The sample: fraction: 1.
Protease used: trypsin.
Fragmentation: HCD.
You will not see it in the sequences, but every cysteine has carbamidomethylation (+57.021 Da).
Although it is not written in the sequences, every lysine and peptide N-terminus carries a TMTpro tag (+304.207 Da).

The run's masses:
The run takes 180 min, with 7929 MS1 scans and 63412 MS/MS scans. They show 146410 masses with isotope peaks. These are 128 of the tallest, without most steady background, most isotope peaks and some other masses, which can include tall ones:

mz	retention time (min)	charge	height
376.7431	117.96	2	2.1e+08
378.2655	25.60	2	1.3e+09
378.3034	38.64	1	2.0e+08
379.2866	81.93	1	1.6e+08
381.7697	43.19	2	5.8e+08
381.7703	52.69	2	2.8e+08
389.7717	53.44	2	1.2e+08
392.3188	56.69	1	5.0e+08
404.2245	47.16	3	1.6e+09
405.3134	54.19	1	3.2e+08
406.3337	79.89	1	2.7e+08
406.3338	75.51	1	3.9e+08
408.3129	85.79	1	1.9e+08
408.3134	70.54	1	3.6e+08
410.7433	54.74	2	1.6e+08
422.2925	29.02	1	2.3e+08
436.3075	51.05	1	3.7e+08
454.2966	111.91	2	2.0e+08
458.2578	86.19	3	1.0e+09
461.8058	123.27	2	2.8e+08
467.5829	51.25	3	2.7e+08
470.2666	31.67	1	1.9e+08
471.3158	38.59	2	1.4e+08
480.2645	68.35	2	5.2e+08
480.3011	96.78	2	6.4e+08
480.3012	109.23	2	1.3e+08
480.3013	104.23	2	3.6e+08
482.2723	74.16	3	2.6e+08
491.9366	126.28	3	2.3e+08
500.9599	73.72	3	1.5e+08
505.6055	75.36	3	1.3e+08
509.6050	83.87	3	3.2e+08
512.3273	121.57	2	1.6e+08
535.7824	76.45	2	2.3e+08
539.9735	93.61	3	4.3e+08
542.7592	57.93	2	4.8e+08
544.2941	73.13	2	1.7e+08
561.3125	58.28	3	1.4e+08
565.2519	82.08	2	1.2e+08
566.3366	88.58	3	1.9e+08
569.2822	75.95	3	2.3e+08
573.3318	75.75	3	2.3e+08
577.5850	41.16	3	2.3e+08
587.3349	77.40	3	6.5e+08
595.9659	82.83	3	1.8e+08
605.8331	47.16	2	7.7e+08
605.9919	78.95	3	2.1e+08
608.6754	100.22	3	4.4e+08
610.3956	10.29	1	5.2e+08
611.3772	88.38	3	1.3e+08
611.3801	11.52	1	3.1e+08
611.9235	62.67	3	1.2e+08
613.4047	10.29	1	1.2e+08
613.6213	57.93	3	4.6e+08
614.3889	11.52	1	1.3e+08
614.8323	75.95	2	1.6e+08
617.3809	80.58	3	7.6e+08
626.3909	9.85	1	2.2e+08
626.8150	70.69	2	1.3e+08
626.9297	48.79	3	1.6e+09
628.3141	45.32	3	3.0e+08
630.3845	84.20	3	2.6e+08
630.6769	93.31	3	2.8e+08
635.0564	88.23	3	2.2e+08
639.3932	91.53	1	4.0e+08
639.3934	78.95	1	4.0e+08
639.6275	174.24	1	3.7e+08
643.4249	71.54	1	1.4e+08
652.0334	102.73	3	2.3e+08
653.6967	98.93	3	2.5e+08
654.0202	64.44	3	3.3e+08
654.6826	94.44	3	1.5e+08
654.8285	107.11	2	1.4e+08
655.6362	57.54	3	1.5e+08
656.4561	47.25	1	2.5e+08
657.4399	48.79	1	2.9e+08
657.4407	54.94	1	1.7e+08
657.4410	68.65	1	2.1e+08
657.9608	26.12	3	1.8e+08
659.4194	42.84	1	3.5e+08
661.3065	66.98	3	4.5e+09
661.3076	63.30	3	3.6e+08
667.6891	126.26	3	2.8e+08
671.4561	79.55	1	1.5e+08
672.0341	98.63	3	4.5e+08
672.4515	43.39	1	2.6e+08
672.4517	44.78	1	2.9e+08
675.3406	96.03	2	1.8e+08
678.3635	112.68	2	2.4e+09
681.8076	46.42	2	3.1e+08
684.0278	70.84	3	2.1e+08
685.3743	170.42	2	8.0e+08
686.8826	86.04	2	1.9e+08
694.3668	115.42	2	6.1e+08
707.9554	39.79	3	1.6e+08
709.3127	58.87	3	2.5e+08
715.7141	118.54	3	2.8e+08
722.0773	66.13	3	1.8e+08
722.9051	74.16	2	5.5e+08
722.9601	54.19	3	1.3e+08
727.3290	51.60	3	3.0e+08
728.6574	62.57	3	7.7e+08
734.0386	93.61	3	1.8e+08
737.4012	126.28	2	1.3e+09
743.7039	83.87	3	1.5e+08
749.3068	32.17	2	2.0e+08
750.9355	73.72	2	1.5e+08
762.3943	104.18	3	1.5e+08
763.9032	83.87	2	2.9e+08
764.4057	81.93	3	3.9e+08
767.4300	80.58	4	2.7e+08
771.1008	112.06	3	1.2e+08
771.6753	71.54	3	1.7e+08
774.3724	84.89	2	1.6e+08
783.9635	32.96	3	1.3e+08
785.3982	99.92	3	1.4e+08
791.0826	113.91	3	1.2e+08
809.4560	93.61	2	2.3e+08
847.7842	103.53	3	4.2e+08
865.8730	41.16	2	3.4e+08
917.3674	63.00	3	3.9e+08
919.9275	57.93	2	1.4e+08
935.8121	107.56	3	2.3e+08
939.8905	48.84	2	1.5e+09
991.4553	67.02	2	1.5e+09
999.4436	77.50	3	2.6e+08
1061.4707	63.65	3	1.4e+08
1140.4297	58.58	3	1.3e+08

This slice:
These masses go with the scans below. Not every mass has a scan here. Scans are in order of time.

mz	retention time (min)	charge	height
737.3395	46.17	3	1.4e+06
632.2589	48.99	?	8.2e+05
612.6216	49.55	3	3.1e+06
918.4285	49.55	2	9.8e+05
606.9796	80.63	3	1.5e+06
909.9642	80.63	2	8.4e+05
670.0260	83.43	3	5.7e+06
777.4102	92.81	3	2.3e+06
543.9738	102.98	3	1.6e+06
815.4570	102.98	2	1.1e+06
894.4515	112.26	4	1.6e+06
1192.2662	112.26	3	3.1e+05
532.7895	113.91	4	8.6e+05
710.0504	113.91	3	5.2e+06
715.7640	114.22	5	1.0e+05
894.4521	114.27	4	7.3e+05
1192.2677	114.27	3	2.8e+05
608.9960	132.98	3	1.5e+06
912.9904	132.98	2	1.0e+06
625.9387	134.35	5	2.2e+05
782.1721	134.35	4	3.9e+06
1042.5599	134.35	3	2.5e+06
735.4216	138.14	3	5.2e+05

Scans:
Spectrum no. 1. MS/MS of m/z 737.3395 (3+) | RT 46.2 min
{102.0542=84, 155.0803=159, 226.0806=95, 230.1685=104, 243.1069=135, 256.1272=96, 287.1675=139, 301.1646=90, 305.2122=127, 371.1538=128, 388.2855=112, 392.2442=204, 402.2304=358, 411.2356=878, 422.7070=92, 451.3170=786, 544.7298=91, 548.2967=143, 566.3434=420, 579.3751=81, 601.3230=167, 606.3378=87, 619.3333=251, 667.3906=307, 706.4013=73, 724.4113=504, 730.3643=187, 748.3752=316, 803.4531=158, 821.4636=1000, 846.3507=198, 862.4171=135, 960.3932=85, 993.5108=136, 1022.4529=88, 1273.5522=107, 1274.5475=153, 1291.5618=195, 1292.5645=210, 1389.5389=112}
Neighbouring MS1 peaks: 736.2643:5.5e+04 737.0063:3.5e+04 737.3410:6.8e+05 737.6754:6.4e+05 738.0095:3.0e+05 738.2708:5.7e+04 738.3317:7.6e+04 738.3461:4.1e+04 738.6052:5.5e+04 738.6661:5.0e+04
Identified fragments: 102.05 [immonium E]; 155.08 [internal PG]; 243.11 [internal NQ]; 256.13 [internal PGT]; 305.21 [intact tag]; 371.15 [internal DPGT]; 392.24 [b1]; 402.23 [y5-H2O²⁺]; 411.24 [y5²⁺]; 451.32 [y1]; 548.30 [b3-H3PO4]; 566.34 [y2]; 619.33 [b4-H3PO4]; 667.39 [y3]; 706.40 [y4-H2O]; 724.41 [y4]; 748.38 [b5-H3PO4]; 803.45 [y5-H2O]; 821.46 [y5]; 846.35 [b5]; 862.42 [b6-H3PO4]; 960.39 [b6]; 993.51 [y7]; 1291.56 [b10-H3PO4]; 1292.56 [b10-H3PO4 M+1]; 1389.54 [b10]
Sequence: SSS[Phospho]AENQEGDPGTDK
Posterior probability: 60%
Could also be: SS[Phospho]SAENQEGDPGTDK, probability 40%

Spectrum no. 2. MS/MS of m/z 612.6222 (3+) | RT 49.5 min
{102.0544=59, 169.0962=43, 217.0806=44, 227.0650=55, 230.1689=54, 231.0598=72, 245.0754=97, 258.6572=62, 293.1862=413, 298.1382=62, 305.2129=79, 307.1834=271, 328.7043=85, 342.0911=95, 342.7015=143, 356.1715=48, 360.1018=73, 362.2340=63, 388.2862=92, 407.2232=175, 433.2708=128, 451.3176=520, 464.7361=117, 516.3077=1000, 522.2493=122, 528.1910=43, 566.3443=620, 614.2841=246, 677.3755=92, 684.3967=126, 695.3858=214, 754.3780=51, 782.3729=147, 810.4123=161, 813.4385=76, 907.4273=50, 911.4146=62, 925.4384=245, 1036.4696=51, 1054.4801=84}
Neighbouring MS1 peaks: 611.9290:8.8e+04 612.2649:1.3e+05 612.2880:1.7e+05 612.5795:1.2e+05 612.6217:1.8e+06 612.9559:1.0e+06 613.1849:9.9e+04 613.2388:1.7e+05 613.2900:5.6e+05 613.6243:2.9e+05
Identified fragments: 102.05 [immonium E]; 169.10 [internal PA]; 217.08 [internal ED-CO]; 227.07 [internal ED-H2O]; 231.06 [internal DD]; 245.08 [internal ED]; 298.14 [internal PAE]; 305.21 [intact tag]; 342.09 [internal EDD-H2O]; 360.10 [internal EDD]; 362.23 [b1]; 433.27 [b2]; 451.32 [y1]; 516.31 [b3-H3PO4]; 528.19 [internal PAEDD]; 566.34 [y2]; 614.28 [b3]; 677.38 [y3-H2O]; 684.40 [b5-H3PO4]; 695.39 [y3]; 754.38 [a5]; 782.37 [b5]; 810.41 [y4]; 813.44 [b6-H3PO4]; 907.43 [y5-H2O]; 911.41 [b6]; 925.44 [y5]; 1036.47 [y6-H2O]; 1054.48 [y6]
Sequence: GAT[Phospho]PAEDDEDK
Posterior probability: 99%

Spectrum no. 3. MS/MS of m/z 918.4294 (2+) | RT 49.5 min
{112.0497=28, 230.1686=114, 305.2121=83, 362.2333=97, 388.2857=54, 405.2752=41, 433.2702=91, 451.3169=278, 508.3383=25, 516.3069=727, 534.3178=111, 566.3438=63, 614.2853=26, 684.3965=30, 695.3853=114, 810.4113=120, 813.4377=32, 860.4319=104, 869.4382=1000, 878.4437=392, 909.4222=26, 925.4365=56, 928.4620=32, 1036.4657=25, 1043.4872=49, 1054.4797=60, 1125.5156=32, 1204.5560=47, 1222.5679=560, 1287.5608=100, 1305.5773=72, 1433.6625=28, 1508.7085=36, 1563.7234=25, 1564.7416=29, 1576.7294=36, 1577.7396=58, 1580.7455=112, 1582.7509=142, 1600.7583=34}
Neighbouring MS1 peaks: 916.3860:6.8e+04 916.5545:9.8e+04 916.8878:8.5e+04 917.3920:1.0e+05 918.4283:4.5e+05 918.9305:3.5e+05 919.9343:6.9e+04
The same neutral mass as scan 2, at another charge and at about the same time. Shared peaks include scan 2's b2, b3, y1, y2, y3, y4, y5 and y6.
Identified fragments: 305.21 [intact tag]; 362.23 [b1]; 405.28 [a2]; 433.27 [b2]; 451.32 [y1]; 516.31 [b3-H3PO4]; 566.34 [y2]; 614.29 [b3]; 684.40 [b5-H3PO4]; 695.39 [y3]; 810.41 [y4]; 813.44 [b6-H3PO4]; 869.44 [precursor-H3PO4²⁺]; 909.42 [precursor-H2O²⁺]; 925.44 [y5]; 928.46 [b7-H3PO4]; 1036.47 [y6-H2O]; 1043.49 [b8-H3PO4]; 1054.48 [y6]; 1125.52 [y7]; 1204.56 [y8-H2O]; 1222.57 [y8]; 1287.56 [b10-H3PO4]
Sequence: GAT[Phospho]PAEDDEDK
Posterior probability: 99%

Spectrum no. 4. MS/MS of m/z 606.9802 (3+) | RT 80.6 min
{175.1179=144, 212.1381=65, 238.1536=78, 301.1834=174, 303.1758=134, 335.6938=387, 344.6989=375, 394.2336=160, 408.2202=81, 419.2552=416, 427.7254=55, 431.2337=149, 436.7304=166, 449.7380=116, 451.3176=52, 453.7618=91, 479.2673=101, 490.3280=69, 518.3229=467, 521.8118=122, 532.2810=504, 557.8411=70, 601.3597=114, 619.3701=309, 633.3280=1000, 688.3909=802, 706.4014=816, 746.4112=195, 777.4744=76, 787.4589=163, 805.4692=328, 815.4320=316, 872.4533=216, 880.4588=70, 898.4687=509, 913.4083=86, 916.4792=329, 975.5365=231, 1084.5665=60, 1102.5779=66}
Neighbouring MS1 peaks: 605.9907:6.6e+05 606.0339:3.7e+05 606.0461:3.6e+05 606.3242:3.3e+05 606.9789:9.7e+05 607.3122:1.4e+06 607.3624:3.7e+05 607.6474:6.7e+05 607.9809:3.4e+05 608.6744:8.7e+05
Identified fragments: 175.12 [y1]; 303.18 [y2]; 408.22 [y7-H3PO4²⁺]; 419.26 [b1]; 431.23 [y3]; 490.33 [a2]; 518.32 [b2]; 532.28 [y4]; 601.36 [b3-H2O]; 619.37 [b3]; 633.33 [y5]; 688.39 [b4-H2O]; 706.40 [b4]; 746.41 [y6]; 777.47 [a5]; 787.46 [b5-H2O]; 805.47 [b5]; 815.43 [y7-H3PO4]; 913.41 [y7]; 916.48 [y8-H3PO4]; 975.54 [b7-H3PO4]; 1102.58 [y10-H3PO4]
Sequence: NVTSVTS[Phospho]LTTQQR
Posterior probability: 99%

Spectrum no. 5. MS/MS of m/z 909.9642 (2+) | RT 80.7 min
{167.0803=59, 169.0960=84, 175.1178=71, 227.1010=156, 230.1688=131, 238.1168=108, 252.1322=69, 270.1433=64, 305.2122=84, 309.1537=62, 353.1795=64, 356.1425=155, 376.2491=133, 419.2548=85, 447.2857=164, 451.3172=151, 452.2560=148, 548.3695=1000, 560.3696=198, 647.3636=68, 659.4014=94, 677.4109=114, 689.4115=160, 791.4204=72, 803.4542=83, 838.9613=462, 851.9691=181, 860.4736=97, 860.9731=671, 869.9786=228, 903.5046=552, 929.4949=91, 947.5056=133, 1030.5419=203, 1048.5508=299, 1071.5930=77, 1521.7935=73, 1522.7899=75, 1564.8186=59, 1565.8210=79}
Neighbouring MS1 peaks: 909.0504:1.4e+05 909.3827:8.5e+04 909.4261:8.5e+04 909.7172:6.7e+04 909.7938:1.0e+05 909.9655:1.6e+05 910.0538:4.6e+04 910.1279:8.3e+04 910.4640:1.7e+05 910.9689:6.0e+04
Identified fragments: none
Sequence: none found

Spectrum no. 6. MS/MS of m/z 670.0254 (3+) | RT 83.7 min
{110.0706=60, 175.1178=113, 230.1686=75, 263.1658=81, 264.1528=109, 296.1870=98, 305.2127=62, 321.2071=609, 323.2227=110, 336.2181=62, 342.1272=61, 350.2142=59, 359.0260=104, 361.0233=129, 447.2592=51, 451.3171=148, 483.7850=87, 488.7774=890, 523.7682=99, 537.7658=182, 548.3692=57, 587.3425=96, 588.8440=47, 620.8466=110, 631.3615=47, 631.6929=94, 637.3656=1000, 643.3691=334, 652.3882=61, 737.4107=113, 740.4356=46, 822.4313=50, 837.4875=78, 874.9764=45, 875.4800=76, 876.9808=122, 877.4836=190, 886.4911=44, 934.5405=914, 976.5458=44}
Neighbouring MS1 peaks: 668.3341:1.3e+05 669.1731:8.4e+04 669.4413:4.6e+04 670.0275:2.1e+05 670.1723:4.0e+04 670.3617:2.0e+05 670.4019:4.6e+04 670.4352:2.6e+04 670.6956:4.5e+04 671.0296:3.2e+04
Identified fragments: 175.12 [y1]; 305.21 [intact tag]; 447.26 [b5²⁺]; 488.78 [b6-H3PO4²⁺]; 537.77 [b6²⁺]; 587.34 [y11-H3PO4²⁺]; 637.37 [precursor-H3PO4³⁺]; 737.41 [b4]; 740.44 [y7]; 837.49 [y8]; 934.54 [y9]; 976.55 [b6-H3PO4]
Sequence: AFVDRT[Phospho]PPPAAVVQR
Posterior probability: 85%
Could also be: none of these, probability 15%

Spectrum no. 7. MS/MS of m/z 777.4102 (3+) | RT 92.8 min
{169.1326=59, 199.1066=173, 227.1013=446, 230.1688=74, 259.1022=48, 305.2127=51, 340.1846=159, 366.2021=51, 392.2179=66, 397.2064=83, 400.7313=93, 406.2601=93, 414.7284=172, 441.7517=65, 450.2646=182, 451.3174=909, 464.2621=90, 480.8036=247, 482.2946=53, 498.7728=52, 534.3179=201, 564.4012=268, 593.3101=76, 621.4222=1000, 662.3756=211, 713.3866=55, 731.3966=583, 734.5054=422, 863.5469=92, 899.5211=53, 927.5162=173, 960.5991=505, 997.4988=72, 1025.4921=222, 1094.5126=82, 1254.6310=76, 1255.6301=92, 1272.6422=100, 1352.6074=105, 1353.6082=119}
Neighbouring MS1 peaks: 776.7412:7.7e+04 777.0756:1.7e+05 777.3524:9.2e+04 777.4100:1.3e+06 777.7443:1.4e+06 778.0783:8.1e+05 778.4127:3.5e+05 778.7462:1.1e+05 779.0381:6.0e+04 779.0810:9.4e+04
Identified fragments: 199.11 [internal PE-CO]; 227.10 [internal PE]; 259.10 [internal SNG]; 305.21 [intact tag]; 340.18 [internal PEL]; 397.21 [internal PELG]; 406.26 [b1]; 451.32 [y1]; 480.80 [y6²⁺]; 534.32 [b2]; 564.40 [y2]; 621.42 [y3]; 662.38 [b3]; 731.40 [b4-H3PO4]; 734.51 [y4]; 863.55 [y5]; 927.52 [b6-H3PO4]; 960.60 [y6]; 997.50 [a6]; 1025.49 [b6]; 1094.51 [b7-H2O]; 1272.64 [b10-H3PO4]; 1352.61 [b10-H2O]; 1353.61 [b10-H2O M+1]
Sequence: TQQS[Phospho]PVSNGSPELGIK
Posterior probability: 99%

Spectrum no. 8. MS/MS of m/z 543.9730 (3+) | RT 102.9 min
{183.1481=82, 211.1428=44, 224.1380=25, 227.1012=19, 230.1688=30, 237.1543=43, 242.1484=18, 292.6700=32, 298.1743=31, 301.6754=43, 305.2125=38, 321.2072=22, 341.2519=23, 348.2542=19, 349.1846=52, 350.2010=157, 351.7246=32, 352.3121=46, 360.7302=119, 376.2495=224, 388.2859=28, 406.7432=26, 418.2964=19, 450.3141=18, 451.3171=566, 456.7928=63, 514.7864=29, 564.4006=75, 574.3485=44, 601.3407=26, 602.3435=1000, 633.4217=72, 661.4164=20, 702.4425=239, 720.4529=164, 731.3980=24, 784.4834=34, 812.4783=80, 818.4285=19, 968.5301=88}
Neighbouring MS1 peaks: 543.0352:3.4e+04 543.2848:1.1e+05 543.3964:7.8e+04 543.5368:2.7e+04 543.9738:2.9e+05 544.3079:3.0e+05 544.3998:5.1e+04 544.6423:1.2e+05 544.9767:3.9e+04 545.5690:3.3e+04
Identified fragments: 183.15 [internal PL-CO]; 211.14 [internal PL]; 227.10 [internal PE]; 298.17 [internal PLS]; 305.21 [intact tag]; 348.25 [a1]; 360.73 [y4-H3PO4²⁺]; 376.25 [b1]; 451.32 [y1]; 514.79 [y6²⁺]; 564.40 [y2]; 574.35 [a3]; 602.34 [b3]; 633.42 [y3-H3PO4]; 720.45 [y4-H3PO4]; 731.40 [y3]; 784.48 [a5]; 812.48 [b5]; 818.43 [y4]; 968.53 [b7-H3PO4]
Sequence: APEPLSS[Phospho]LK
Posterior probability: 98%

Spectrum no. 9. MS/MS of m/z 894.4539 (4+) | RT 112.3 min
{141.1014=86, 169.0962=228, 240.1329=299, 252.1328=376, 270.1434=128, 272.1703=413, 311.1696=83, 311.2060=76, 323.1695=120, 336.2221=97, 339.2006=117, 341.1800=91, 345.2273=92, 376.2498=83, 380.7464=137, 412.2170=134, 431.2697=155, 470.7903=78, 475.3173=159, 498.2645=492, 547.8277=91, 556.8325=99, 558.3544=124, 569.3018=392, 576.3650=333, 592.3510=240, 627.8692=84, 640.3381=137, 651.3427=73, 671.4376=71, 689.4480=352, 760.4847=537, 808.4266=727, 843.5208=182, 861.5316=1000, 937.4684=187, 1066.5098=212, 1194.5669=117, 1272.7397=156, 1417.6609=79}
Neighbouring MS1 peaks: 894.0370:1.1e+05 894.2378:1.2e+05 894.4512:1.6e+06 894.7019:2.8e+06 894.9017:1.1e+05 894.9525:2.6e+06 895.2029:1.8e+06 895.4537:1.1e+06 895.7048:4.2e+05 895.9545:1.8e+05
Identified fragments: 141.10 [internal PA-CO]; 169.10 [internal PA]; 240.13 [internal AAP]; 252.13 [internal ATP-H2O]; 270.14 [internal ATP]; 272.17 [y2]; 311.17 [internal AAPA]; 339.20 [internal PAAV]; 341.18 [internal ATPA]; 376.25 [b1]; 475.32 [b2]; 498.26 [y4]; 558.35 [b3-H2O]; 569.30 [y5]; 576.37 [b3]; 640.34 [y6]; 671.44 [b4-H2O]; 689.45 [b4]; 760.48 [b5]; 808.43 [y8]; 843.52 [b6-H2O]; 861.53 [b6]; 937.47 [y9]; 1066.51 [y10]; 1194.57 [y11]
Sequence: AVTIATPAT[Phospho]AAPAAVSAATTTSAQEEPAAAPEPR
Posterior probability: 50%
Could also be: AVTIATPATAAPAAVS[Phospho]AATTTSAQEEPAAAPEPR, probability 10%; AVTIATPATAAPAAVSAATTTS[Phospho]AQEEPAAAPEPR, probability 10%; AVTIATPATAAPAAVSAATT[Phospho]TSAQEEPAAAPEPR, probability 5%; none of these, probability 25%

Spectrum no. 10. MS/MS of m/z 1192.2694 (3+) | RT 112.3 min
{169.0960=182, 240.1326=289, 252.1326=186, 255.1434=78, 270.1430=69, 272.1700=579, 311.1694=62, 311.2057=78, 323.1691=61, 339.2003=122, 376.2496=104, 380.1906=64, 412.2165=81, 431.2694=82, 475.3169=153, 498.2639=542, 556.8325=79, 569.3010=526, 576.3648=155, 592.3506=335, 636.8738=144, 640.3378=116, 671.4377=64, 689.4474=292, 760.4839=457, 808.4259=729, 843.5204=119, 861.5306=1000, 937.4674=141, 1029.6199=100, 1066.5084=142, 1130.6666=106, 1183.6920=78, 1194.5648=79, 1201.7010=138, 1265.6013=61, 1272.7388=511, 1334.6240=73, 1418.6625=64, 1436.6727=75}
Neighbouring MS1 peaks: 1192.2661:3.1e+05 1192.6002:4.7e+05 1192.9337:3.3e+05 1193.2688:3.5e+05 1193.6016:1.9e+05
Identified fragments: 169.10 [internal PA]; 240.13 [internal AAP]; 252.13 [internal ATP-H2O]; 255.14 [y2-NH3]; 270.14 [internal ATP]; 272.17 [y2]; 311.17 [internal AAPA]; 339.20 [internal PAAV]; 376.25 [b1]; 412.22 [internal PATAA]; 475.32 [b2]; 498.26 [y4]; 569.30 [y5]; 576.36 [b3]; 640.34 [y6]; 671.44 [b4-H2O]; 689.45 [b4]; 760.48 [b5]; 808.43 [y8]; 843.52 [b6-H2O]; 861.53 [b6]; 937.47 [y9]; 1029.62 [b8]; 1066.51 [y10]; 1130.67 [b9]; 1183.69 [b10-H2O]; 1194.56 [y11]; 1201.70 [b10]; 1265.60 [y12]; 1272.74 [b11]; 1334.62 [y13-H3PO4]
Sequence: AVTIATPATAAPAAVSAATTTS[Phospho]AQEEPAAAPEPR
Posterior probability: 65%
Could also be: AVTIATPATAAPAAVS[Phospho]AATTTSAQEEPAAAPEPR, probability 15%; AVTIATPATAAPAAVSAAT[Phospho]TTSAQEEPAAAPEPR, probability 5%; AVTIATPATAAPAAVSAATT[Phospho]TSAQEEPAAAPEPR, probability 5%

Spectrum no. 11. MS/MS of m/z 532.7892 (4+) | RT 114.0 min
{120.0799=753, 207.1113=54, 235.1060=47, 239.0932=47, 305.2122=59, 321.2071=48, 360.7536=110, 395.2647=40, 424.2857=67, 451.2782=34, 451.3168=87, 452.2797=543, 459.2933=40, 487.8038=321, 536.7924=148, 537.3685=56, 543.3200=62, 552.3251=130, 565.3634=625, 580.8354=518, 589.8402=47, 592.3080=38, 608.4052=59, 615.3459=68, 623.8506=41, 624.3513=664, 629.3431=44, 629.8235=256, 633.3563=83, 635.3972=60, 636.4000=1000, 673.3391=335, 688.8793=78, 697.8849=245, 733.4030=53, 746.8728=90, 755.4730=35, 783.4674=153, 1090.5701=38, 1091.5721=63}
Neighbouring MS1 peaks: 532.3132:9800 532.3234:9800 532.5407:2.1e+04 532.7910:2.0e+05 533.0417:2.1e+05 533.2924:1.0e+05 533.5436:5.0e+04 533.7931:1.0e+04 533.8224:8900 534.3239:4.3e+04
Identified fragments: 120.08 [immonium F]; 207.11 [internal FS-CO]; 235.11 [internal FS]; 305.21 [intact tag]; 360.75 [y3²⁺]; 395.26 [y4-H3PO4²⁺]; 424.29 [a1]; 451.32 [y1]; 452.28 [b1]; 459.29 [y5-H3PO4²⁺]; 487.80 [y6-H3PO4²⁺]; 536.79 [y6²⁺]; 537.37 [a2]; 552.33 [y7-H3PO4²⁺]; 565.36 [b2]; 580.84 [y8-H3PO4²⁺]; 592.31 [y7-H2O²⁺]; 608.41 [a3]; 624.35 [y9-H3PO4²⁺]; 629.82 [y8²⁺]; 636.40 [b3]; 673.34 [y9²⁺]; 697.88 [y10-H3PO4²⁺]; 733.40 [y11-H3PO4²⁺]; 746.87 [y10²⁺]; 755.47 [a4]; 783.47 [b4]
Sequence: FIAFSGEGQS[Phospho]LRK
Posterior probability: 98%

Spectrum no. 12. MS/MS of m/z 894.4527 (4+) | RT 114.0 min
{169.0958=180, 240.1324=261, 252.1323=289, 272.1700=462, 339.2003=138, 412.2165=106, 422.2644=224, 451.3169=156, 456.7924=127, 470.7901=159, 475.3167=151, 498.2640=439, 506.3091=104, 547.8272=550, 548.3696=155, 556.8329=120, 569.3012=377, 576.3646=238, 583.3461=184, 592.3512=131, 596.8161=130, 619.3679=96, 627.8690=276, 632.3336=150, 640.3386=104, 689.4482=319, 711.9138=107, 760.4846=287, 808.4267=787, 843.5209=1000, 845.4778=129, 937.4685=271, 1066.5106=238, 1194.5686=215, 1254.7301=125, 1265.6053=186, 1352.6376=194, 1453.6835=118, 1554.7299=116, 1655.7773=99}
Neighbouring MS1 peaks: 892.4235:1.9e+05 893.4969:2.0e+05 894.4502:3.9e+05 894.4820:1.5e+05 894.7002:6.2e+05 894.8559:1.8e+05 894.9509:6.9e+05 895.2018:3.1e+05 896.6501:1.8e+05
Identified fragments: 169.10 [internal PA]; 240.13 [internal AAP]; 272.17 [y2]; 339.20 [internal PAAV]; 412.22 [internal PATAA]; 475.32 [b2]; 498.26 [y4]; 548.37 [a3]; 569.30 [y5]; 576.36 [b3]; 640.34 [y6]; 689.45 [b4]; 760.48 [b5]; 808.43 [y8]; 843.52 [b6-H3PO4]; 937.47 [y9]; 1066.51 [y10]; 1194.57 [y11]; 1254.73 [b11-H3PO4]; 1265.61 [y12]; 1352.64 [y13]; 1453.68 [y14]; 1554.73 [y15]; 1655.78 [y16]
Sequence: AVTIAT[Phospho]PATAAPAAVSAATTTSAQEEPAAAPEPR
Posterior probability: 99%

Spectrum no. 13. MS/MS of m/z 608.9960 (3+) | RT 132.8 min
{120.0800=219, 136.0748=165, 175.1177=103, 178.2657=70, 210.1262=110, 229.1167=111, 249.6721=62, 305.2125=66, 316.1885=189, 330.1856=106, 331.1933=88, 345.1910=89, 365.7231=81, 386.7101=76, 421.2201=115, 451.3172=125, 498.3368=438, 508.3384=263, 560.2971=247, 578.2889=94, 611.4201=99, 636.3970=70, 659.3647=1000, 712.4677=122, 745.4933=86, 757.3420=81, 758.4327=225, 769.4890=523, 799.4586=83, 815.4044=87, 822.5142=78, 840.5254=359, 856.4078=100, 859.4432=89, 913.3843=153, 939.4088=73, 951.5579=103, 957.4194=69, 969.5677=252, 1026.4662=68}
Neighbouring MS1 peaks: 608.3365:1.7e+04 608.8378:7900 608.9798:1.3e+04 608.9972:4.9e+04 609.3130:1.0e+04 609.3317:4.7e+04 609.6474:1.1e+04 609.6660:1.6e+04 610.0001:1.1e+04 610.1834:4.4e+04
Identified fragments: 175.12 [y1]; 229.12 [internal VE]; 249.67 [y4²⁺]; 305.21 [intact tag]; 498.34 [y4]; 560.30 [b3-H3PO4]; 611.42 [y5]; 659.36 [b4-H3PO4]; 712.47 [y6]; 757.34 [b4]; 758.43 [b5-H3PO4]; 769.49 [y7]; 822.51 [y8-H2O]; 840.53 [y8]; 856.41 [b5]; 951.56 [y9-H2O]; 969.57 [y9]
Sequence: ADS[Phospho]VVEAGTLPILR
Posterior probability: 95%

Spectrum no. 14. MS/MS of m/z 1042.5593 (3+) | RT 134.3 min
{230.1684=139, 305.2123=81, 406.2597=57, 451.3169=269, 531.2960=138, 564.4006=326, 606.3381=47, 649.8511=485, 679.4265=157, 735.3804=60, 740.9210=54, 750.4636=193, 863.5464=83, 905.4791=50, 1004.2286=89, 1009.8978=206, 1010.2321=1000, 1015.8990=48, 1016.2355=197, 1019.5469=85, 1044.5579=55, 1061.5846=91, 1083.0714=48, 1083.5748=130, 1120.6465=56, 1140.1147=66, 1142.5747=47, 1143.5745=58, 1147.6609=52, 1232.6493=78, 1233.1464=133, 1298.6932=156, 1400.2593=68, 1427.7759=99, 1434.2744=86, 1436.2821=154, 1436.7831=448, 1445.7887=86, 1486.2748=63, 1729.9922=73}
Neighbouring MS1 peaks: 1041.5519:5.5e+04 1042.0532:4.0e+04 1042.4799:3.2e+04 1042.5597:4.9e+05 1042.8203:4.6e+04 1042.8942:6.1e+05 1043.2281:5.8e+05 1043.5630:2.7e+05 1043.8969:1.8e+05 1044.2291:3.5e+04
Identified fragments: 305.21 [intact tag]; 406.26 [b1]; 451.32 [y1]; 531.30 [b7²⁺]; 564.40 [y2]; 606.34 [b3]; 649.85 [b10-H3PO4²⁺]; 679.43 [y3]; 735.38 [b4]; 750.46 [y4]; 863.55 [y5]; 905.48 [b6]; 1009.90 [precursor-H3PO4³⁺]; 1044.56 [b7-NH3]; 1061.58 [b7]; 1083.07 [b18-H3PO4²⁺]; 1120.65 [y7]; 1232.65 [b21-H3PO4²⁺]; 1233.15 [b21-H3PO4²⁺ M+1]; 1298.69 [b10-H3PO4]; 1729.99 [y13]
Sequence: TEAEGLRPAS[Phospho]PLGLTQEQLADLK
Posterior probability: 98%

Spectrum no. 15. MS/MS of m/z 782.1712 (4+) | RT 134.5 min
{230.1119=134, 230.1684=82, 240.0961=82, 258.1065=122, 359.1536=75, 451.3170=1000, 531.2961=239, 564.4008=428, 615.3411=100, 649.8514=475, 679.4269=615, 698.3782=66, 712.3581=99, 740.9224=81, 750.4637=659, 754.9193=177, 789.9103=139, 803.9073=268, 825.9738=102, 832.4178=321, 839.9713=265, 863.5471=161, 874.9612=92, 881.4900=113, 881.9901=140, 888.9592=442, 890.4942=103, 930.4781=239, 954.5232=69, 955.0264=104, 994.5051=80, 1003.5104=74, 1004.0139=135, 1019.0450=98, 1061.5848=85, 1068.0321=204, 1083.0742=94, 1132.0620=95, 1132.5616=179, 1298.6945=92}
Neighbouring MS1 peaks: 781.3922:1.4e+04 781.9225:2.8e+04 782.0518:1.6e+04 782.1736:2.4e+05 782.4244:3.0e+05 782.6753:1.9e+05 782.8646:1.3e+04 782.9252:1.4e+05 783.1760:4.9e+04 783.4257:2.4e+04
Same neutral mass as scan 14, in a different charge state and at about the same time. The peaks in common include scan 14's b7, b7²⁺, y1, y2, y3, y4 and y5.
Identified fragments: 230.11 [internal TQ]; 240.10 [internal QE-H2O]; 258.11 [internal QE]; 359.15 [internal TQE]; 451.32 [y1]; 531.30 [b7²⁺]; 564.40 [y2]; 615.34 [b9²⁺]; 649.85 [b10-H3PO4²⁺]; 679.43 [y3]; 698.38 [b11-H3PO4²⁺]; 750.46 [y4]; 754.92 [b12-H3PO4²⁺]; 803.91 [b12²⁺]; 832.42 [b13²⁺]; 839.97 [b14-H3PO4²⁺]; 863.55 [y5]; 888.96 [b14²⁺]; 890.49 [b15-H3PO4²⁺]; 930.48 [b15-H2O²⁺]; 954.52 [b16-H3PO4²⁺]; 955.03 [b16-H3PO4²⁺ M+1]; 994.51 [b16-H2O²⁺]; 1003.51 [b16²⁺]; 1004.01 [b16²⁺ M+1]; 1019.05 [b17-H3PO4²⁺]; 1061.58 [b7]; 1068.03 [b17²⁺]; 1083.07 [b18-H3PO4²⁺]; 1132.06 [b18²⁺]; 1132.56 [b18²⁺ M+1]; 1298.69 [b10-H3PO4]
Sequence: TEAEGLRPAS[Phospho]PLGLTQEQLADLK
Posterior probability: 98%

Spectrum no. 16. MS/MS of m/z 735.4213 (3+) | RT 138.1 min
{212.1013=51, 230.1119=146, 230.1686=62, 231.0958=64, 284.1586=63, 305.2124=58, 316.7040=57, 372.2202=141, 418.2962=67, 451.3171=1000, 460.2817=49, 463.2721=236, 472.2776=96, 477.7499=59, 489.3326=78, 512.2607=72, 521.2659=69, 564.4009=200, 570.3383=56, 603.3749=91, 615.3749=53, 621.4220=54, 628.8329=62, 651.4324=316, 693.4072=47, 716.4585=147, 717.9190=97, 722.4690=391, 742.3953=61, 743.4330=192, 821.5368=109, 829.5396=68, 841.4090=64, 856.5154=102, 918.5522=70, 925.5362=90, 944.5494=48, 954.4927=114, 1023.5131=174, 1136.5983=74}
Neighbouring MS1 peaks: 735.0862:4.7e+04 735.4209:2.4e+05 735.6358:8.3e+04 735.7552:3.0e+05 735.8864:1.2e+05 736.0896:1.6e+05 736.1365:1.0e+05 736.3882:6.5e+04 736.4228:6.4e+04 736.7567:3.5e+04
Identified fragments: 212.10 [internal TQ-H2O]; 230.11 [internal TQ]; 305.21 [intact tag]; 418.30 [b1]; 451.32 [y1]; 489.33 [b2]; 564.40 [y2]; 615.37 [b4-H3PO4]; 651.43 [y3]; 722.47 [y4]; 743.43 [b5-H3PO4]; 821.54 [y5]; 841.41 [b5]; 856.52 [b6-H3PO4]; 954.49 [b6]; 1023.51 [b7-H2O]; 1136.60 [b8-H2O]
Sequence: LAGS[Phospho]QLSITQVASIK
Posterior probability: 98%

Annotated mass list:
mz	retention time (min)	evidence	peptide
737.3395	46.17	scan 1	SSS[Phospho]AENQEGDPGTDK (site uncertain)
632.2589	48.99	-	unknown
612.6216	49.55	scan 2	GAT[Phospho]PAEDDEDK
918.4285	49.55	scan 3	GAT[Phospho]PAEDDEDK
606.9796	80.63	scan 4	NVTSVTS[Phospho]LTTQQR
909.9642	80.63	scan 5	unknown
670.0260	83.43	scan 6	AFVDRT[Phospho]PPPAAVVQR
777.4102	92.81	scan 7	TQQS[Phospho]PVSNGSPELGIK
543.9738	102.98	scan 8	APEPLSS[Phospho]LK
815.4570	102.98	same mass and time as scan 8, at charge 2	APEPLSS[Phospho]LK
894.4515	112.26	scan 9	AVTIATPAT[Phospho]AAPAAVSAATTTSAQEEPAAAPEPR (only a guess)
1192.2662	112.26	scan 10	AVTIATPATAAPAAVSAATTTS[Phospho]AQEEPAAAPEPR (site uncertain)
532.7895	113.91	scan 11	FIAFSGEGQS[Phospho]LRK
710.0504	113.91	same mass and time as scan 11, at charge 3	FIAFSGEGQS[Phospho]LRK
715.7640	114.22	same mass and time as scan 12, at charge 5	AVTIAT[Phospho]PATAAPAAVSAATTTSAQEEPAAAPEPR
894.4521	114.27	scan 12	AVTIAT[Phospho]PATAAPAAVSAATTTSAQEEPAAAPEPR
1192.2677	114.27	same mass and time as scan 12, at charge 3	AVTIAT[Phospho]PATAAPAAVSAATTTSAQEEPAAAPEPR
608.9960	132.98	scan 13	ADS[Phospho]VVEAGTLPILR
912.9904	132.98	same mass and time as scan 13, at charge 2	ADS[Phospho]VVEAGTLPILR
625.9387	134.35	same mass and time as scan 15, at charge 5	TEAEGLRPAS[Phospho]PLGLTQEQLADLK
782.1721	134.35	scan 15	TEAEGLRPAS[Phospho]PLGLTQEQLADLK
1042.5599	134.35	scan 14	TEAEGLRPAS[Phospho]PLGLTQEQLADLK
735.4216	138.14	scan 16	LAGS[Phospho]QLSITQVASIK